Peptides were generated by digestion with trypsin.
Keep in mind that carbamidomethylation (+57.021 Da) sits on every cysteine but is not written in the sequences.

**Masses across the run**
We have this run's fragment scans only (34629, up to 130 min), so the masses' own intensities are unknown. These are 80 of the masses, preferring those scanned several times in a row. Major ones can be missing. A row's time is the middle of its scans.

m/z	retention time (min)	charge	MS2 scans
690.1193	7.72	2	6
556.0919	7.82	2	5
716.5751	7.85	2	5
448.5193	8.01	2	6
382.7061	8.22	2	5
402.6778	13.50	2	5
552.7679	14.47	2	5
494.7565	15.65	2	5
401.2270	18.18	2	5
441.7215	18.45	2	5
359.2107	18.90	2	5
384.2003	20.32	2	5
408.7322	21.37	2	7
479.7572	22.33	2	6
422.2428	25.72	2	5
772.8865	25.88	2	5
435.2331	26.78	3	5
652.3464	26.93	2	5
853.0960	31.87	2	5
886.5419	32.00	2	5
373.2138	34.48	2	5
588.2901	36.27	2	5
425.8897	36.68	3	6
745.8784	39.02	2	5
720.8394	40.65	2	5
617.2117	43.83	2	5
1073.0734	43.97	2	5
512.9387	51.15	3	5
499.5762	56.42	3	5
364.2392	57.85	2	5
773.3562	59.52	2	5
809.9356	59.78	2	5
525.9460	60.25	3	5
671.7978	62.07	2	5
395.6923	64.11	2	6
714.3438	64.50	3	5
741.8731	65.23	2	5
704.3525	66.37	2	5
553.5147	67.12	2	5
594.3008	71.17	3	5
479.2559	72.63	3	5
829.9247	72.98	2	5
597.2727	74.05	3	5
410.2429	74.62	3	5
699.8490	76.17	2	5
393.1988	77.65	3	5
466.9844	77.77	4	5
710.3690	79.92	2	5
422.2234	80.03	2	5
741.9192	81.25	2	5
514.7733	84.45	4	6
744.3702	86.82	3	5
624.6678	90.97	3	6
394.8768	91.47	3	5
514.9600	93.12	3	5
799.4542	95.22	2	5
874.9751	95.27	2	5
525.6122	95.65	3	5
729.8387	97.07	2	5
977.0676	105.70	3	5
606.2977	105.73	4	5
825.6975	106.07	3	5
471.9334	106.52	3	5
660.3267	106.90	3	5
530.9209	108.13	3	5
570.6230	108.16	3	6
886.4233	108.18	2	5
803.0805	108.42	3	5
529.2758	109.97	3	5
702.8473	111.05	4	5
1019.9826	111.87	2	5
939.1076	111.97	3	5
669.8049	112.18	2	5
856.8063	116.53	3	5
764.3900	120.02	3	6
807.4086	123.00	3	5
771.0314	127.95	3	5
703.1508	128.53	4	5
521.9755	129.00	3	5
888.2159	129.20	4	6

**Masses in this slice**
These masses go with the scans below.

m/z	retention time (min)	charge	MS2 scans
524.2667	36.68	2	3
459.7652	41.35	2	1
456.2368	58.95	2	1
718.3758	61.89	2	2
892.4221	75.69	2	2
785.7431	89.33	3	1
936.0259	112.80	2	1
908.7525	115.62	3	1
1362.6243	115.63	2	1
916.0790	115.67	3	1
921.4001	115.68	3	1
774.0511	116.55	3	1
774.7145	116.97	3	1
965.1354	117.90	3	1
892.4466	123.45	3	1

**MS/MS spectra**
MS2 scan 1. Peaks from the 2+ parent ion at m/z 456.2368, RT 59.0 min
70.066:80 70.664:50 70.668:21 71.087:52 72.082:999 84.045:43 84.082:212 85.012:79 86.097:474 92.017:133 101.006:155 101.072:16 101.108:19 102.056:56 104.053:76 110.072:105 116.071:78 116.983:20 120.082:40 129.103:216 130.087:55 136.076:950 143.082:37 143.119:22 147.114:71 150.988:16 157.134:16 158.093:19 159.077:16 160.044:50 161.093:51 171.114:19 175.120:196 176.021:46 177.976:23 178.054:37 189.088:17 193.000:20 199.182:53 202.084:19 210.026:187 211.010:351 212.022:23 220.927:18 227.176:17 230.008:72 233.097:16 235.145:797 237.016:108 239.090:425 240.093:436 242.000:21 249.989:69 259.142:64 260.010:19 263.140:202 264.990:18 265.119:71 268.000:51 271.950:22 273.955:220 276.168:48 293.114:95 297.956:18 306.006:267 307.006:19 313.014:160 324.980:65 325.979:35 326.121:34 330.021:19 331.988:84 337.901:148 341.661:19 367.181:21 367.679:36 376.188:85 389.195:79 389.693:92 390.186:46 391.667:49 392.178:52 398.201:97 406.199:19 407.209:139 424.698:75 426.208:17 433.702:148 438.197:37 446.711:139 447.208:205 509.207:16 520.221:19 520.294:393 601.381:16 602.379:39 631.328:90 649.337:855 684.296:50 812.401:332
Assignment: VYELMTR
Probability correct: 0.99
Fragment ions:
* 72.08 = immonium V
* 136.08 = immonium Y
* 649.34 = y5+
* 235.15 = a2+
* 86.10 = immonium L/I
* 520.29 = y4+
* 812.40 = y6+
* 263.14 = b2+
* 175.12 = y1+
* 407.21 = y3+
* 293.11 = internal YE
* 631.33 = y5-H2O+
* 389.20 = y3-H2O+
* 104.05 = immonium M
* 265.12 = internal YE-CO
* 259.14 = y2-NH3+
* 102.06 = immonium E
* 276.17 = y2+
* 390.19 = y3-NH3+
* 84.05 = immonium E-H2O
* 158.09 = y1-NH3+
* 406.20 = internal YEL
* 233.10 = internal MT

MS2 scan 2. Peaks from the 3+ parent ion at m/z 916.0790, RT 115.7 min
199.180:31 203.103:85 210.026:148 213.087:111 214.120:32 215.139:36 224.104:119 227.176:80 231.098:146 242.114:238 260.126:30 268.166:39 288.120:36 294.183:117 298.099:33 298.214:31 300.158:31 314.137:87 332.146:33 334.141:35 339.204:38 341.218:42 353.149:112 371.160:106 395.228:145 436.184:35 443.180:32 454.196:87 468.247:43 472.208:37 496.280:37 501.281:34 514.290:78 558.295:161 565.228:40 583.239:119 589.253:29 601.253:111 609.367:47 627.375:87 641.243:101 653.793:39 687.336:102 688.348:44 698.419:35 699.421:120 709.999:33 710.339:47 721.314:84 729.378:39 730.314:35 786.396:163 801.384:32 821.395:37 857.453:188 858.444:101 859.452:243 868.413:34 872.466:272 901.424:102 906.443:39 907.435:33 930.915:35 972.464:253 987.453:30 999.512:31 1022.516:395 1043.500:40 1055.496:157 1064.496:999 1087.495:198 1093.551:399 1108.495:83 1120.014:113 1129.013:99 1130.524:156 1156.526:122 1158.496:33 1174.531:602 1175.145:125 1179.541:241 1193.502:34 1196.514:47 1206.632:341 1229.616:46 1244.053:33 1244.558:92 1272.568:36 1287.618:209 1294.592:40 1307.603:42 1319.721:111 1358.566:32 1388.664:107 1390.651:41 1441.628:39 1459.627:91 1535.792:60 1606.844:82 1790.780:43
Assignment: GTTETEPGLAESYTISDDGLEYTFK with a sodium ion in place of a proton (+21.982 Da); the site is not settled
Probability correct: 0.90
Fragment ions:
* 1064.50 = y19++
* 1174.53 = y10+
* 972.46 = y8+
* 1179.54 = y21++
* 242.11 = b3-H2O+
* 1287.62 = y11+
* 1087.50 = y9+
* 857.45 = y7+
* 558.30 = y4+
* 1055.50 = y19-H2O++
* 231.10 = internal TE
* 395.23 = y3+
* 1156.53 = y10-H2O+
* 294.18 = y2+
* 1120.01 = y20-H2O++
* 213.09 = internal TE-H2O
* 601.25 = b6-H2O+
* 1388.66 = y12+
* 371.16 = b4-H2O+
* 687.34 = y5+
* 1129.01 = y20++
* 1244.56 = y22++ iso1
* 1459.63 = b14+
* 314.14 = internal TTE-H2O
* 203.10 = internal TT
* 1108.50 = b11+
* 1294.59 = y23++
* 1441.63 = b14-H2O+
* 268.17 = internal PGL
* 339.20 = internal PGLA
* 472.21 = b5-H2O+
* 215.14 = internal TI
* 930.92 = y16++
* 868.41 = b9-H2O+
* 332.15 = internal TTE
* 1244.05 = y22++
* 1358.57 = b13+
* 300.16 = internal GLE
* 987.45 = y17++
* 260.13 = b3+

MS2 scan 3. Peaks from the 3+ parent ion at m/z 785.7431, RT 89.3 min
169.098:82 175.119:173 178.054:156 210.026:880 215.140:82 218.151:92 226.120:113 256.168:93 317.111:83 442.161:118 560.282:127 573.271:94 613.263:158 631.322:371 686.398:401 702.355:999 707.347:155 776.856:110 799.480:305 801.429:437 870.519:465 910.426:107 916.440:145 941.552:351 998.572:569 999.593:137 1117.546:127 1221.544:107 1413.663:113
Assignment: SKPALTIMVPAGASNDVAANEAAR selected as M+1
Probability correct: 0.90
Fragment ions:
* 702.36 = y7+
* 801.43 = y8+
* 631.32 = y6+
* 941.55 = b9+
* 175.12 = y1+
* 707.35 = y15++
* 916.44 = y9+
* 560.28 = y5+
* 1413.66 = y15+
* 226.12 = internal PAG
* 317.11 = internal SND
* 215.14 = internal LT
* 169.10 = internal PA

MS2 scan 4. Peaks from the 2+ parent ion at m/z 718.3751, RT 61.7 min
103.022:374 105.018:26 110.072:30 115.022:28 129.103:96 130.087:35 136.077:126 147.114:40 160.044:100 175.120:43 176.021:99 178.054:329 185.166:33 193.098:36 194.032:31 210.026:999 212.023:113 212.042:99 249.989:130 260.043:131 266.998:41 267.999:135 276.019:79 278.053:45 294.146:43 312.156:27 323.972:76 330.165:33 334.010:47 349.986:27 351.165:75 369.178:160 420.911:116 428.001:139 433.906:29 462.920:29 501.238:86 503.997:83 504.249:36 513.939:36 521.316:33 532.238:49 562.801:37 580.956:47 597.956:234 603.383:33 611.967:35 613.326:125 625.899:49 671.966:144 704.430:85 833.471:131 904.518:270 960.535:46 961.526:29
Assignment: (-17.03)-QVTGYAETSGIAKK
Probability correct: 0.99
Fragment ions:
* 904.52 = y9+
* 369.18 = b4+
* 833.47 = y8+
* 136.08 = immonium Y
* 613.33 = y12++
* 129.10 = y1-H2O+
* 704.43 = y7+
* 351.17 = b4-H2O+
* 532.24 = b5+
* 294.15 = b3-H2O+
* 147.11 = y1+
* 562.80 = y11++
* 504.25 = a5+
* 193.10 = b2-H2O+
* 130.09 = y1-NH3+
* 603.38 = y6+
* 312.16 = b3+

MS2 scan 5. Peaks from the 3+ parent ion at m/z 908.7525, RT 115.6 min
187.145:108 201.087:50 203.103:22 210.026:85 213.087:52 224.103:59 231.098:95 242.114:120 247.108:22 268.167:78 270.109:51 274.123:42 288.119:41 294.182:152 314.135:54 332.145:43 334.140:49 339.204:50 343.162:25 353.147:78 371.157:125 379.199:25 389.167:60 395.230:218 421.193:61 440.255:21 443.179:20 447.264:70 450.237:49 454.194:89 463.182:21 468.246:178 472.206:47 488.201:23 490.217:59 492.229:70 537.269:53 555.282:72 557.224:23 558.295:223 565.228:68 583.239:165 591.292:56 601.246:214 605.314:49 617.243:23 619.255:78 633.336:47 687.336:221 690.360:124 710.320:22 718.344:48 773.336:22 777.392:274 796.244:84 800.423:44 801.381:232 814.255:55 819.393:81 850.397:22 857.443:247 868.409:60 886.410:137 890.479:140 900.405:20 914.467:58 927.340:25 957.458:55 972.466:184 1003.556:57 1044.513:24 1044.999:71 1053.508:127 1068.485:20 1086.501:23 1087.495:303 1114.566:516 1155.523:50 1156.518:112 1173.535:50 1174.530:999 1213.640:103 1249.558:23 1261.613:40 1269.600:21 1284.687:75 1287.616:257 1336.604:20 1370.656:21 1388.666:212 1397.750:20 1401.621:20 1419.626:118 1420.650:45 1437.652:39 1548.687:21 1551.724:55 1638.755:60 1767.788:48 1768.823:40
Against scan 2, the neutral mass is about 21.98 Da lighter. Recurring here: that scan's y4+, y5+, y7+, y8+, y9+, y10+, y11+ and y12+. Moved by the same mass, divided by the ion's charge: that scan's b11+ to 1086.50, b13+ to 1336.60, b14+ to 1437.65, y19++ to 1053.51.
Assignment: GTTETEPGLAESYTISDDGLEYTFK
Probability correct: 0.99
Fragment ions:
* 1174.53 = y10+
* 1087.50 = y9+
* 1287.62 = y11+
* 857.44 = y7+
* 558.30 = y4+
* 687.34 = y5+
* 395.23 = y3+
* 601.25 = b6-H2O+
* 1388.67 = y12+
* 972.47 = y8+
* 468.25 = internal PGLAE
* 294.18 = y2+
* 886.41 = b9+
* 1053.51 = y19++
* 371.16 = b4-H2O+
* 242.11 = b3-H2O+
* 1419.63 = b14-H2O+
* 1156.52 = y10-H2O+
* 231.10 = internal TE
* 268.17 = internal PGL
* 619.26 = b6+
* 555.28 = internal PGLAES
* 1045.00 = y19-NH3++
* 1638.76 = y14+
* 389.17 = b4+
* 868.41 = b9-H2O+
* 490.22 = b5+
* 957.46 = b10+
* 1551.72 = y13+
* 314.14 = internal TTE-H2O
* 213.09 = internal TE-H2O
* 270.11 = internal AES-H2O
* 1155.52 = b12-H2O+
* 201.09 = internal AE
* 1173.54 = b12+
* 339.20 = internal PGLA
* 1767.79 = y15+
* 472.21 = b5-H2O+
* 800.42 = y6+
* 332.15 = internal TTE
* 288.12 = internal AES
* 1437.65 = b14+
* 1044.51 = y19-H2O++
* 1086.50 = b11+
* 773.34 = b8+
* 203.10 = internal TT
* 1269.60 = y11-H2O+
* 1370.66 = y12-H2O+
* 1336.60 = b13+
* 1068.49 = b11-H2O+

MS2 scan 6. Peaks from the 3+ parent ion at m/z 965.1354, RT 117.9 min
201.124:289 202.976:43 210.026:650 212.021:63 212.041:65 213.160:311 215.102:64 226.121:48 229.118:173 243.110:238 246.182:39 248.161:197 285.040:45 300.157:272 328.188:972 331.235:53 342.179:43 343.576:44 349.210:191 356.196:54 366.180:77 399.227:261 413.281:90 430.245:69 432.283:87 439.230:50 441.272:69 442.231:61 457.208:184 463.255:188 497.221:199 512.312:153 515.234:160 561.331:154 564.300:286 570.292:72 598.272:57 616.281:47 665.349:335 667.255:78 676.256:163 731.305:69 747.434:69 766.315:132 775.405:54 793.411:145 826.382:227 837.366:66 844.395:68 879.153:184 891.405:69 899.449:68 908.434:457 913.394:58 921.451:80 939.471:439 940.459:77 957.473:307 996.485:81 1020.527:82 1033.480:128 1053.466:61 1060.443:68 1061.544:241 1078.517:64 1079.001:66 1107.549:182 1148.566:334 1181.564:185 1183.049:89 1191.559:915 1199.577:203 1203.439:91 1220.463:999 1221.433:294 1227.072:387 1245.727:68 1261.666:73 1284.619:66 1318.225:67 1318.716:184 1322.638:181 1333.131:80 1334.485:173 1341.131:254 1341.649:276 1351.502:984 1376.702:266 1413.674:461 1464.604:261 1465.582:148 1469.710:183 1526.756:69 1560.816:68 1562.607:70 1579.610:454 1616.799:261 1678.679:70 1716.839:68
Assignment: LVDIAPEGMDHVFFTNSGSESVETALK
Probability correct: 0.99
Fragment ions:
* 328.19 = b3+
* 1191.56 = y22++
* 1227.07 = y23++
* 213.16 = b2+
* 300.16 = internal DIA
* 1616.80 = y15+
* 399.23 = internal VDIA
* 1341.13 = y25++
* 1469.71 = y14+
* 1107.55 = y11+
* 1322.64 = y13+
* 561.33 = y5+
* 512.31 = b5+
* 1183.05 = y22-NH3++
* 432.28 = y4+
* 1020.53 = y10+
* 667.26 = internal PEGMDH
* 747.43 = y7+
* 441.27 = b4+
* 1078.52 = y20++
* 331.24 = y3+

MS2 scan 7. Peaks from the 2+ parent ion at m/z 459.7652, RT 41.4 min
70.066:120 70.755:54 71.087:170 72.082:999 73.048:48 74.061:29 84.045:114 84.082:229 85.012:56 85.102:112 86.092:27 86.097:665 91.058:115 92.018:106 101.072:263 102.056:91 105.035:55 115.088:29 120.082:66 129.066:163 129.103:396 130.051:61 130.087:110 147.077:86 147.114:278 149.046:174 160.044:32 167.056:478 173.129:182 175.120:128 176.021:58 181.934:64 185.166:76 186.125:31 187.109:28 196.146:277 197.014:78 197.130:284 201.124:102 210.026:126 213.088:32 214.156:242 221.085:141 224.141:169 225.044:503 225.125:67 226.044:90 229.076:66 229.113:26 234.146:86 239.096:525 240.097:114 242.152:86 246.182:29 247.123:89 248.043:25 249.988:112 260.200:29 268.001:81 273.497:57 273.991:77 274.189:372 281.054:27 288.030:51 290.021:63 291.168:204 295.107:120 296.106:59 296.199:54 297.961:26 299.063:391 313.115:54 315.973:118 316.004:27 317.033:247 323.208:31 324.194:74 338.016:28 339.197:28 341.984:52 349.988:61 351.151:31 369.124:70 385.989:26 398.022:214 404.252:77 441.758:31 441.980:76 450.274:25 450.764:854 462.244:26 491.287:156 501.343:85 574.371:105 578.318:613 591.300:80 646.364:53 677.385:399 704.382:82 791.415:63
Assignment: QLVSSLGSK
Probability correct: 0.99
Fragment ions:
* 72.08 = immonium V
* 450.76 = p-H2O++
* 86.10 = immonium L/I
* 578.32 = y6+
* 677.39 = y7+
* 129.10 = y1-H2O+
* 147.11 = y1+
* 101.07 = a1+
* 214.16 = a2+
* 84.08 = immonium K-NH3
* 291.17 = y3+
* 224.14 = b2-H2O+
* 491.29 = y5+
* 84.05 = immonium Q-NH3
* 130.09 = y1-NH3+
* 234.15 = y2+
* 242.15 = b2+
* 404.25 = y4+
* 324.19 = b3-NH3+
* 225.13 = b2-NH3+
* 323.21 = b3-H2O+
* 339.20 = y7++

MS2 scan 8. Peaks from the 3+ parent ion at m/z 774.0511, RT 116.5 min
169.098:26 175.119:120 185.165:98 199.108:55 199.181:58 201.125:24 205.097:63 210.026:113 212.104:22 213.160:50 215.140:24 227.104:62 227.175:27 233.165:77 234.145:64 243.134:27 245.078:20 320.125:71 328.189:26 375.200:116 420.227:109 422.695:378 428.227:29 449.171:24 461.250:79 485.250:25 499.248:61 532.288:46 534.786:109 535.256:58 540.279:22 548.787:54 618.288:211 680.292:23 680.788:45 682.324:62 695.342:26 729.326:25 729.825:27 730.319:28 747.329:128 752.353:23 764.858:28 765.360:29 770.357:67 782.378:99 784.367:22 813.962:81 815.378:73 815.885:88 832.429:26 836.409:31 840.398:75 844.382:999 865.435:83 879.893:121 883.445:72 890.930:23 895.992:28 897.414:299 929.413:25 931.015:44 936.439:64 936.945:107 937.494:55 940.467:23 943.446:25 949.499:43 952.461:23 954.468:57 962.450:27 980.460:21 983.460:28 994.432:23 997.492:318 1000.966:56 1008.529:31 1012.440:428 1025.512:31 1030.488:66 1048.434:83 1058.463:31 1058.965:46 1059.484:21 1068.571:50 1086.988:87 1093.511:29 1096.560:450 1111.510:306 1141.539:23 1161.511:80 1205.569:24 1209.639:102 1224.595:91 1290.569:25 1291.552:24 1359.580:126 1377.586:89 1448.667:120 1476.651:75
Assignment: FIGGHGNSIGGVIVDGGTFDWSK
Probability correct: 0.99
Fragment ions:
* 1096.56 = b12+
* 1012.44 = y9+
* 997.49 = b11+
* 1111.51 = y10+
* 897.41 = y8+
* 375.20 = b4+
* 420.23 = y3+
* 1209.64 = b13+
* 1224.60 = y11+
* 865.44 = b9-H2O+
* 233.17 = a2+
* 840.40 = y7+
* 883.45 = b9+
* 770.36 = b8+
* 1030.49 = y21++
* 234.15 = y2+
* 682.32 = y5+
* 499.25 = b11++
* 535.26 = y4+
* 548.79 = b12++
* 1093.51 = y10-H2O+
* 765.36 = y6-H2O+
* 328.19 = internal IVD
* 940.47 = b10+
* 994.43 = y9-H2O+
* 752.35 = b8-H2O+
* 980.46 = b11-NH3+

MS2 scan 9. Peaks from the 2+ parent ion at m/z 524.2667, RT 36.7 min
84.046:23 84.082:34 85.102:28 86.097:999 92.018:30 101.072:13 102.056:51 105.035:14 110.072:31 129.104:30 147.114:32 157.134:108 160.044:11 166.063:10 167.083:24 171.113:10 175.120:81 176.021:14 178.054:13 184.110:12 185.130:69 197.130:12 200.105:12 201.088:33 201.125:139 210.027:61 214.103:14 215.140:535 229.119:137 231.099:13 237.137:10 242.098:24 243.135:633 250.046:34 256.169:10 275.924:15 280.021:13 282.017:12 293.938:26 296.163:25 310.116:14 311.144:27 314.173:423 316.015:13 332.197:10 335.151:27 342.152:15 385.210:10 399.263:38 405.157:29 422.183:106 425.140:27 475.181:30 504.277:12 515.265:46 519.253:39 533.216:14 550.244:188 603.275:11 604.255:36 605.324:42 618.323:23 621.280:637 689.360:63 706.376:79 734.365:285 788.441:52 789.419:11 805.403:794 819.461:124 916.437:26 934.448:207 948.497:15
Assignment: IEAIAQSCR
Probability correct: 0.99
Fragment ions:
* 86.10 = immonium L/I
* 805.40 = y7+
* 621.28 = y5+
* 243.14 = b2+
* 215.14 = a2+
* 314.17 = b3+
* 734.37 = y6+
* 934.45 = y8+
* 550.24 = y4+
* 157.13 = internal AI-CO
* 422.18 = y3+
* 175.12 = y1+
* 185.13 = internal AI
* 102.06 = immonium E
* 515.27 = p-H2O++
* 604.26 = y5-NH3+
* 201.09 = internal EA
* 405.16 = y3-NH3+
* 311.14 = y5++
* 335.15 = y2+
* 916.44 = y8-H2O+
* 296.16 = b3-H2O+
* 84.05 = immonium E-H2O
* 533.22 = y4-NH3+
* 101.07 = immonium Q
* 200.11 = internal AQ
* 603.28 = y5-H2O+
* 385.21 = internal EAIA
* 256.17 = internal AIA

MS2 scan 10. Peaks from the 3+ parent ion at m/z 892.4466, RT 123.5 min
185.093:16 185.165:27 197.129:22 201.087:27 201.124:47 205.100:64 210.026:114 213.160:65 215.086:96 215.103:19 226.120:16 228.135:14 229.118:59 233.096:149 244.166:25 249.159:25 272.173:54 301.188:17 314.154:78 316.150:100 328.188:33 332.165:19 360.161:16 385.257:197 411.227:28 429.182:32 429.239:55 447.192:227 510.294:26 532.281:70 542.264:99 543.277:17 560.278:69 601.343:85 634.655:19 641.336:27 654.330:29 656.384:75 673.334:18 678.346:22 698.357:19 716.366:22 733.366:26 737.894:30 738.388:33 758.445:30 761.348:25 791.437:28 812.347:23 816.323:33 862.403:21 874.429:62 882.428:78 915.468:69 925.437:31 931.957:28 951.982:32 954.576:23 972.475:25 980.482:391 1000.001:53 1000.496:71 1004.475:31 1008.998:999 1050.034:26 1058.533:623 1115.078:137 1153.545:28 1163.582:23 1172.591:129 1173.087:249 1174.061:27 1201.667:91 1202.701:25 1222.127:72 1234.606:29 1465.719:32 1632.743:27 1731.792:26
Assignment: MTVDIVGPVCETGDFLGLDRDLPR
Probability correct: 0.99
Fragment ions:
* 1009.00 = y18++
* 1058.53 = y19++
* 980.48 = y17++
* 1173.09 = y21++ iso1
* 447.19 = b4+
* 385.26 = y3+
* 233.10 = b2+
* 1115.08 = y20++
* 1172.59 = y21++
* 316.15 = internal TVD
* 542.26 = b5-H2O+
* 215.09 = b2-H2O+
* 1201.67 = y10+
* 601.34 = y10++
* 882.43 = y15++
* 314.15 = b3-H2O+
* 656.38 = y5+
* 1222.13 = y22++
* 1000.50 = y18-NH3++
* 532.28 = a5+
* 560.28 = b5+
* 213.16 = internal IV
* 205.10 = a2+
* 229.12 = internal DI
* 429.24 = internal TVDI
* 272.17 = y2+
* 1000.00 = y18-H2O++
* 201.12 = internal TV
* 328.19 = internal VDI
* 429.18 = b4-H2O+
* 737.89 = y13++
* 931.96 = y16++
* 185.17 = internal IV-CO
* 641.34 = b6-H2O+
* 1163.58 = y21-H2O++
* 716.37 = b7+
* 197.13 = internal PV
* 698.36 = b7-H2O+
* 215.10 = internal VD
* 332.17 = b3+

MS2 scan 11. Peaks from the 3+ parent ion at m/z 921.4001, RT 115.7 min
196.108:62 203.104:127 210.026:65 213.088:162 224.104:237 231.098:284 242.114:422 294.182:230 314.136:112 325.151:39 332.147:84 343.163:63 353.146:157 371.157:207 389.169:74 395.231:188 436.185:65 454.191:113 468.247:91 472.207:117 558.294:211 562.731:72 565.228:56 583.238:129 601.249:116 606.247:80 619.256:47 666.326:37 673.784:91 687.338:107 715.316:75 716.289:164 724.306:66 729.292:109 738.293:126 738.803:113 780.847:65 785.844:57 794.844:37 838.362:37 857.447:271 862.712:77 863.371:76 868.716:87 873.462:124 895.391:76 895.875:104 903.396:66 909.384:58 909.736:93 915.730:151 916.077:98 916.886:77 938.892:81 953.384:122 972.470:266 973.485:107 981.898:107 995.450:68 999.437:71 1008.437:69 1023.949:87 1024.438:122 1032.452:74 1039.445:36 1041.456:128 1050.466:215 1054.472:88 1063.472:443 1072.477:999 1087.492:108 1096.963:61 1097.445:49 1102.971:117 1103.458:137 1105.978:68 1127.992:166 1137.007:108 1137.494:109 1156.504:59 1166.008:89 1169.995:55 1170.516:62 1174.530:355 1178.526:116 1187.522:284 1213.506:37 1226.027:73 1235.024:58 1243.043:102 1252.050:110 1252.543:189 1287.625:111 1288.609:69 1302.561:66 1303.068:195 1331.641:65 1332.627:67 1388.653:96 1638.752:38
Compared with scan 5, this peptide measures about 37.94 Da heavier. Recurring here: scan 5's y5+, y7+, y8+, y9+, y10+, y11+, y12+ and y14+. Moved by the same mass, divided by the ion's charge: that scan's y19++ to 1072.48.
Assignment: GTTETEPGLAESYTISDDGLEYTFK + a calcium ion in place of two protons (+37.947 Da) (site open)
Probability correct: 0.90
Fragment ions:
* 1072.48 = y19++
* 1063.47 = y19-H2O++
* 242.11 = b3-H2O+
* 1174.53 = y10+
* 1187.52 = y21++
* 231.10 = internal TE
* 857.45 = y7+
* 972.47 = y8+
* 294.18 = y2+
* 558.29 = y4+
* 371.16 = b4-H2O+
* 1303.07 = y23++ iso1
* 1252.54 = y22++ iso1
* 395.23 = y3+
* 1127.99 = y20-H2O++
* 213.09 = internal TE-H2O
* 915.73 = p-NH3+++
* 203.10 = internal TT
* 472.21 = b5-H2O+
* 1178.53 = y21-H2O++
* 601.25 = b6-H2O+
* 314.14 = internal TTE-H2O
* 1287.63 = y11+
* 1252.05 = y22++
* 1137.01 = y20++
* 1087.49 = y9+
* 687.34 = y5+
* 1243.04 = y22-H2O++
* 1388.65 = y12+
* 1023.95 = y18++
* 868.72 = y23+++
* 332.15 = internal TTE
* 938.89 = y16++
* 389.17 = b4+
* 995.45 = y17++
* 1302.56 = y23++
* 1156.50 = y10-H2O+
* 619.26 = b6+
* 1638.75 = y14+

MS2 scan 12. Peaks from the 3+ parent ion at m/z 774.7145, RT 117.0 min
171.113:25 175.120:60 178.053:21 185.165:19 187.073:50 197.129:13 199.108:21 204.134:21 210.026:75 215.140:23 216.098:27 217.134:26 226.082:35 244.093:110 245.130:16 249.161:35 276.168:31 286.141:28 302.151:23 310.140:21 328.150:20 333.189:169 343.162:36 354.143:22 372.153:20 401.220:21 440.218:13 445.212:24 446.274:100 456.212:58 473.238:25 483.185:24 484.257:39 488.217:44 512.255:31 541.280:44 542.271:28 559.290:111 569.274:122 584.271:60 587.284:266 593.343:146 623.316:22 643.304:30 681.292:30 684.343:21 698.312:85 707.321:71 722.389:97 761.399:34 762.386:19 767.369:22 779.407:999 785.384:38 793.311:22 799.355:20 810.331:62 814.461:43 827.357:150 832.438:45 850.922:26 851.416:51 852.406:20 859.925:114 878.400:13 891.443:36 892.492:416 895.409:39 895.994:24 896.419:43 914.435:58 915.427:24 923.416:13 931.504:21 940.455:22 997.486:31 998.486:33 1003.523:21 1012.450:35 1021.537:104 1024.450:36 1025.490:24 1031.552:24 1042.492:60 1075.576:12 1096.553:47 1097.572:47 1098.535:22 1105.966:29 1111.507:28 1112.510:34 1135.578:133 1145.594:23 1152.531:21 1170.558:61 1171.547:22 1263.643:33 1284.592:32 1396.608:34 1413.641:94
Assignment: FIGGHGNSIGGVIVDGGTFDWSK selected as M+2
Probability correct: 0.40
Fragment ions:
* 569.27 = b6+
* 1096.55 = b12+
* 896.42 = y18-NH3++
* 1012.45 = y9+
* 1112.51 = y10+ iso1
* 998.49 = b11+ iso1
* 512.26 = b5+
* 997.49 = b11+
* 1111.51 = y10+
* 767.37 = y15-NH3++
* 940.46 = b10+

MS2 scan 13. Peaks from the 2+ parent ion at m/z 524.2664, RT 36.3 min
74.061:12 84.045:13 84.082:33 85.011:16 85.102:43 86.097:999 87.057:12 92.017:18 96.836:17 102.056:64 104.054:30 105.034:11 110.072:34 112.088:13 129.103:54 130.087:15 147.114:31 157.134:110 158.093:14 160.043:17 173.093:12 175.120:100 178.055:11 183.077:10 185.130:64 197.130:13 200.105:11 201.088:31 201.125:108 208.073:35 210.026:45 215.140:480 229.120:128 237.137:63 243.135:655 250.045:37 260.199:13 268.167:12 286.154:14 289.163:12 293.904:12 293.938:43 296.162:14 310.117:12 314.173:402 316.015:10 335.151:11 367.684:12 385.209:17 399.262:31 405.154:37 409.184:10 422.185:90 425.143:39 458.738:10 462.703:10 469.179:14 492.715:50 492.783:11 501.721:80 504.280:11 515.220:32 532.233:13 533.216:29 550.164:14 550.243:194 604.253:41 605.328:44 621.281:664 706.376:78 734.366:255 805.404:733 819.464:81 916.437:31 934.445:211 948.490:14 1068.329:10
The same precursor as scan 9 and at about the same time. Shared peaks include that scan's y1+, y2+, y3+, y4+, y5+, y6+, y7+ and y8+.
Assignment: IEAIAQSCR
Probability correct: 0.99
Fragment ions:
* 86.10 = immonium L/I
* 805.40 = y7+
* 621.28 = y5+
* 243.14 = b2+
* 215.14 = a2+
* 314.17 = b3+
* 734.37 = y6+
* 934.45 = y8+
* 550.24 = y4+
* 157.13 = internal AI-CO
* 175.12 = y1+
* 422.19 = y3+
* 185.13 = internal AI
* 102.06 = immonium E
* 604.25 = y5-NH3+
* 405.15 = y3-NH3+
* 916.44 = y8-H2O+
* 201.09 = internal EA
* 533.22 = y4-NH3+
* 385.21 = internal EAIA
* 158.09 = y1-NH3+
* 296.16 = b3-H2O+
* 84.05 = immonium E-H2O
* 532.23 = y4-H2O+
* 112.09 = immonium R-NH3
* 173.09 = internal EA-CO
* 367.68 = y6++
* 335.15 = y2+
* 200.11 = internal AQ
* 183.08 = internal EA-H2O

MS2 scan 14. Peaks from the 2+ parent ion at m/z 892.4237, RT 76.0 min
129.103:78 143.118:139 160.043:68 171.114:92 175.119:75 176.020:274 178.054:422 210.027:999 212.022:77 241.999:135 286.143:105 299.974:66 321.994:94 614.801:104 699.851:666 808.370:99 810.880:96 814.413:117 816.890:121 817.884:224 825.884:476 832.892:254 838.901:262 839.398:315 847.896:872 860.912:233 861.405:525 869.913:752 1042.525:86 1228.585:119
Assignment: not identified

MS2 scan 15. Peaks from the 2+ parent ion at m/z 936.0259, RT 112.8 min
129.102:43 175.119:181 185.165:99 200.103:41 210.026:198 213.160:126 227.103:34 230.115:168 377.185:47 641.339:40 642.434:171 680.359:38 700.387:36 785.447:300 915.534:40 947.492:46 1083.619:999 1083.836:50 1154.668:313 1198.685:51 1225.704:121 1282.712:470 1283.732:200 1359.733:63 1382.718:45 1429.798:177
Assignment: LVTQFGAAPASADGLLALR
Probability correct: 0.99
Fragment ions:
* 1083.62 = y11+
* 1282.71 = y14+
* 1154.67 = y12+
* 175.12 = y1+
* 1429.80 = y15+
* 642.43 = y6+
* 230.12 = internal TQ
* 213.16 = b2+
* 1225.70 = y13+
* 185.17 = a2+
* 377.19 = internal TQF
* 1382.72 = b15-NH3+
* 200.10 = internal GAA
* 915.53 = y9+

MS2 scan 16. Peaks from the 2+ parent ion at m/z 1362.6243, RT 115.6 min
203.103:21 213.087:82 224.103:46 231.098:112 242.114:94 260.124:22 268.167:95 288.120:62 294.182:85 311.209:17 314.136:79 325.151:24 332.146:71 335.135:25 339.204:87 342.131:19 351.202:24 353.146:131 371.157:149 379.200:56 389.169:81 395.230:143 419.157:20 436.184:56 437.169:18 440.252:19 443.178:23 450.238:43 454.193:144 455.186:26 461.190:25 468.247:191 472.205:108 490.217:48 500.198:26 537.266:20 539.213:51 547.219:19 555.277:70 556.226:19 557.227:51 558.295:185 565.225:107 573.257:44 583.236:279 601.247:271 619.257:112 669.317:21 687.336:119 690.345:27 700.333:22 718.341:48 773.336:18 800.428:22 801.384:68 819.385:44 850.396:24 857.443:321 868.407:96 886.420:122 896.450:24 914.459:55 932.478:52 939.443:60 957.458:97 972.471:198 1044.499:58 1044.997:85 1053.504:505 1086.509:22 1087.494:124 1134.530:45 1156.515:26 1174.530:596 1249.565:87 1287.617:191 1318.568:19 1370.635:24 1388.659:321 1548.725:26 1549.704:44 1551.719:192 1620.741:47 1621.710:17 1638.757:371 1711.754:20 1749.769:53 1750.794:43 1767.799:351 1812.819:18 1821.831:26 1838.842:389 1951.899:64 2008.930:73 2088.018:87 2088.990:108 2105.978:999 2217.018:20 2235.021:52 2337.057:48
Same neutral mass as scan 5, at another charge and at about the same time. The peaks in common include scan 5's y9+, y10+, y11+, y12+, y13+, y14+, y15+ and y19++.
Assignment: GTTETEPGLAESYTISDDGLEYTFK
Probability correct: 0.99
Fragment ions:
* 2105.98 = y19+
* 1174.53 = y10+
* 1053.50 = y19++
* 1838.84 = y16+
* 1638.76 = y14+
* 1767.80 = y15+
* 857.44 = y7+
* 1388.66 = y12+
* 601.25 = b6-H2O+
* 972.47 = y8+
* 1551.72 = y13+
* 468.25 = internal PGLAE
* 1287.62 = y11+
* 558.30 = y4+
* 371.16 = b4-H2O+
* 395.23 = y3+
* 1087.49 = y9+
* 886.42 = b9+
* 687.34 = y5+
* 619.26 = b6+
* 231.10 = internal TE
* 2088.99 = y19-NH3+
* 472.21 = b5-H2O+
* 957.46 = b10+
* 868.41 = b9-H2O+
* 268.17 = internal PGL
* 242.11 = b3-H2O+
* 339.20 = internal PGLA
* 2088.02 = y19-H2O+
* 1045.00 = y19-NH3++
* 294.18 = y2+
* 213.09 = internal TE-H2O
* 389.17 = b4+
* 314.14 = internal TTE-H2O
* 2008.93 = y18+
* 332.15 = internal TTE
* 555.28 = internal PGLAES
* 1951.90 = y17+
* 288.12 = internal AES
* 939.44 = b10-H2O+
* 1044.50 = y19-H2O++
* 1749.77 = y15-H2O+
* 2235.02 = y20+
* 490.22 = b5+
* 1620.74 = y14-H2O+
* 1750.79 = y15-NH3+
* 1156.52 = y10-H2O+
* 1821.83 = y16-NH3+
* 461.19 = internal TETE
* 1370.64 = y12-H2O+
* 260.12 = b3+
* 1086.51 = b11+
* 800.43 = y6+
* 669.32 = y5-H2O+
* 203.10 = internal TT
* 2217.02 = y20-H2O+
* 1318.57 = b13-H2O+
* 773.34 = b8+
* 1621.71 = y14-NH3+

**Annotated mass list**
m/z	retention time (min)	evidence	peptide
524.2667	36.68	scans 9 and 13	IEAIAQSCR
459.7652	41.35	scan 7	QLVSSLGSK
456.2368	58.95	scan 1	VYELMTR
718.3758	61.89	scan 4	(-17.03)-QVTGYAETSGIAKK
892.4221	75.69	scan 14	unlabelled
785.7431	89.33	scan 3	SKPALTIMVPAGASNDVAANEAAR selected as M+1
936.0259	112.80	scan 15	LVTQFGAAPASADGLLALR
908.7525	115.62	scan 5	GTTETEPGLAESYTISDDGLEYTFK
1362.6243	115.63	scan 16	GTTETEPGLAESYTISDDGLEYTFK
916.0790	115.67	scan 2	GTTETEPGLAESYTISDDGLEYTFK and a sodium ion in place of a proton (+21.982 Da), position not fixed by the fragments
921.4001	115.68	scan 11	GTTETEPGLAESYTISDDGLEYTFK with a calcium ion in place of two protons (+37.947 Da); the site is not settled
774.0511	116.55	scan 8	FIGGHGNSIGGVIVDGGTFDWSK
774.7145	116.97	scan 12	FIGGHGNSIGGVIVDGGTFDWSK selected as M+2 (only a guess)
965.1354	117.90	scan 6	LVDIAPEGMDHVFFTNSGSESVETALK
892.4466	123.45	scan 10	MTVDIVGPVCETGDFLGLDRDLPR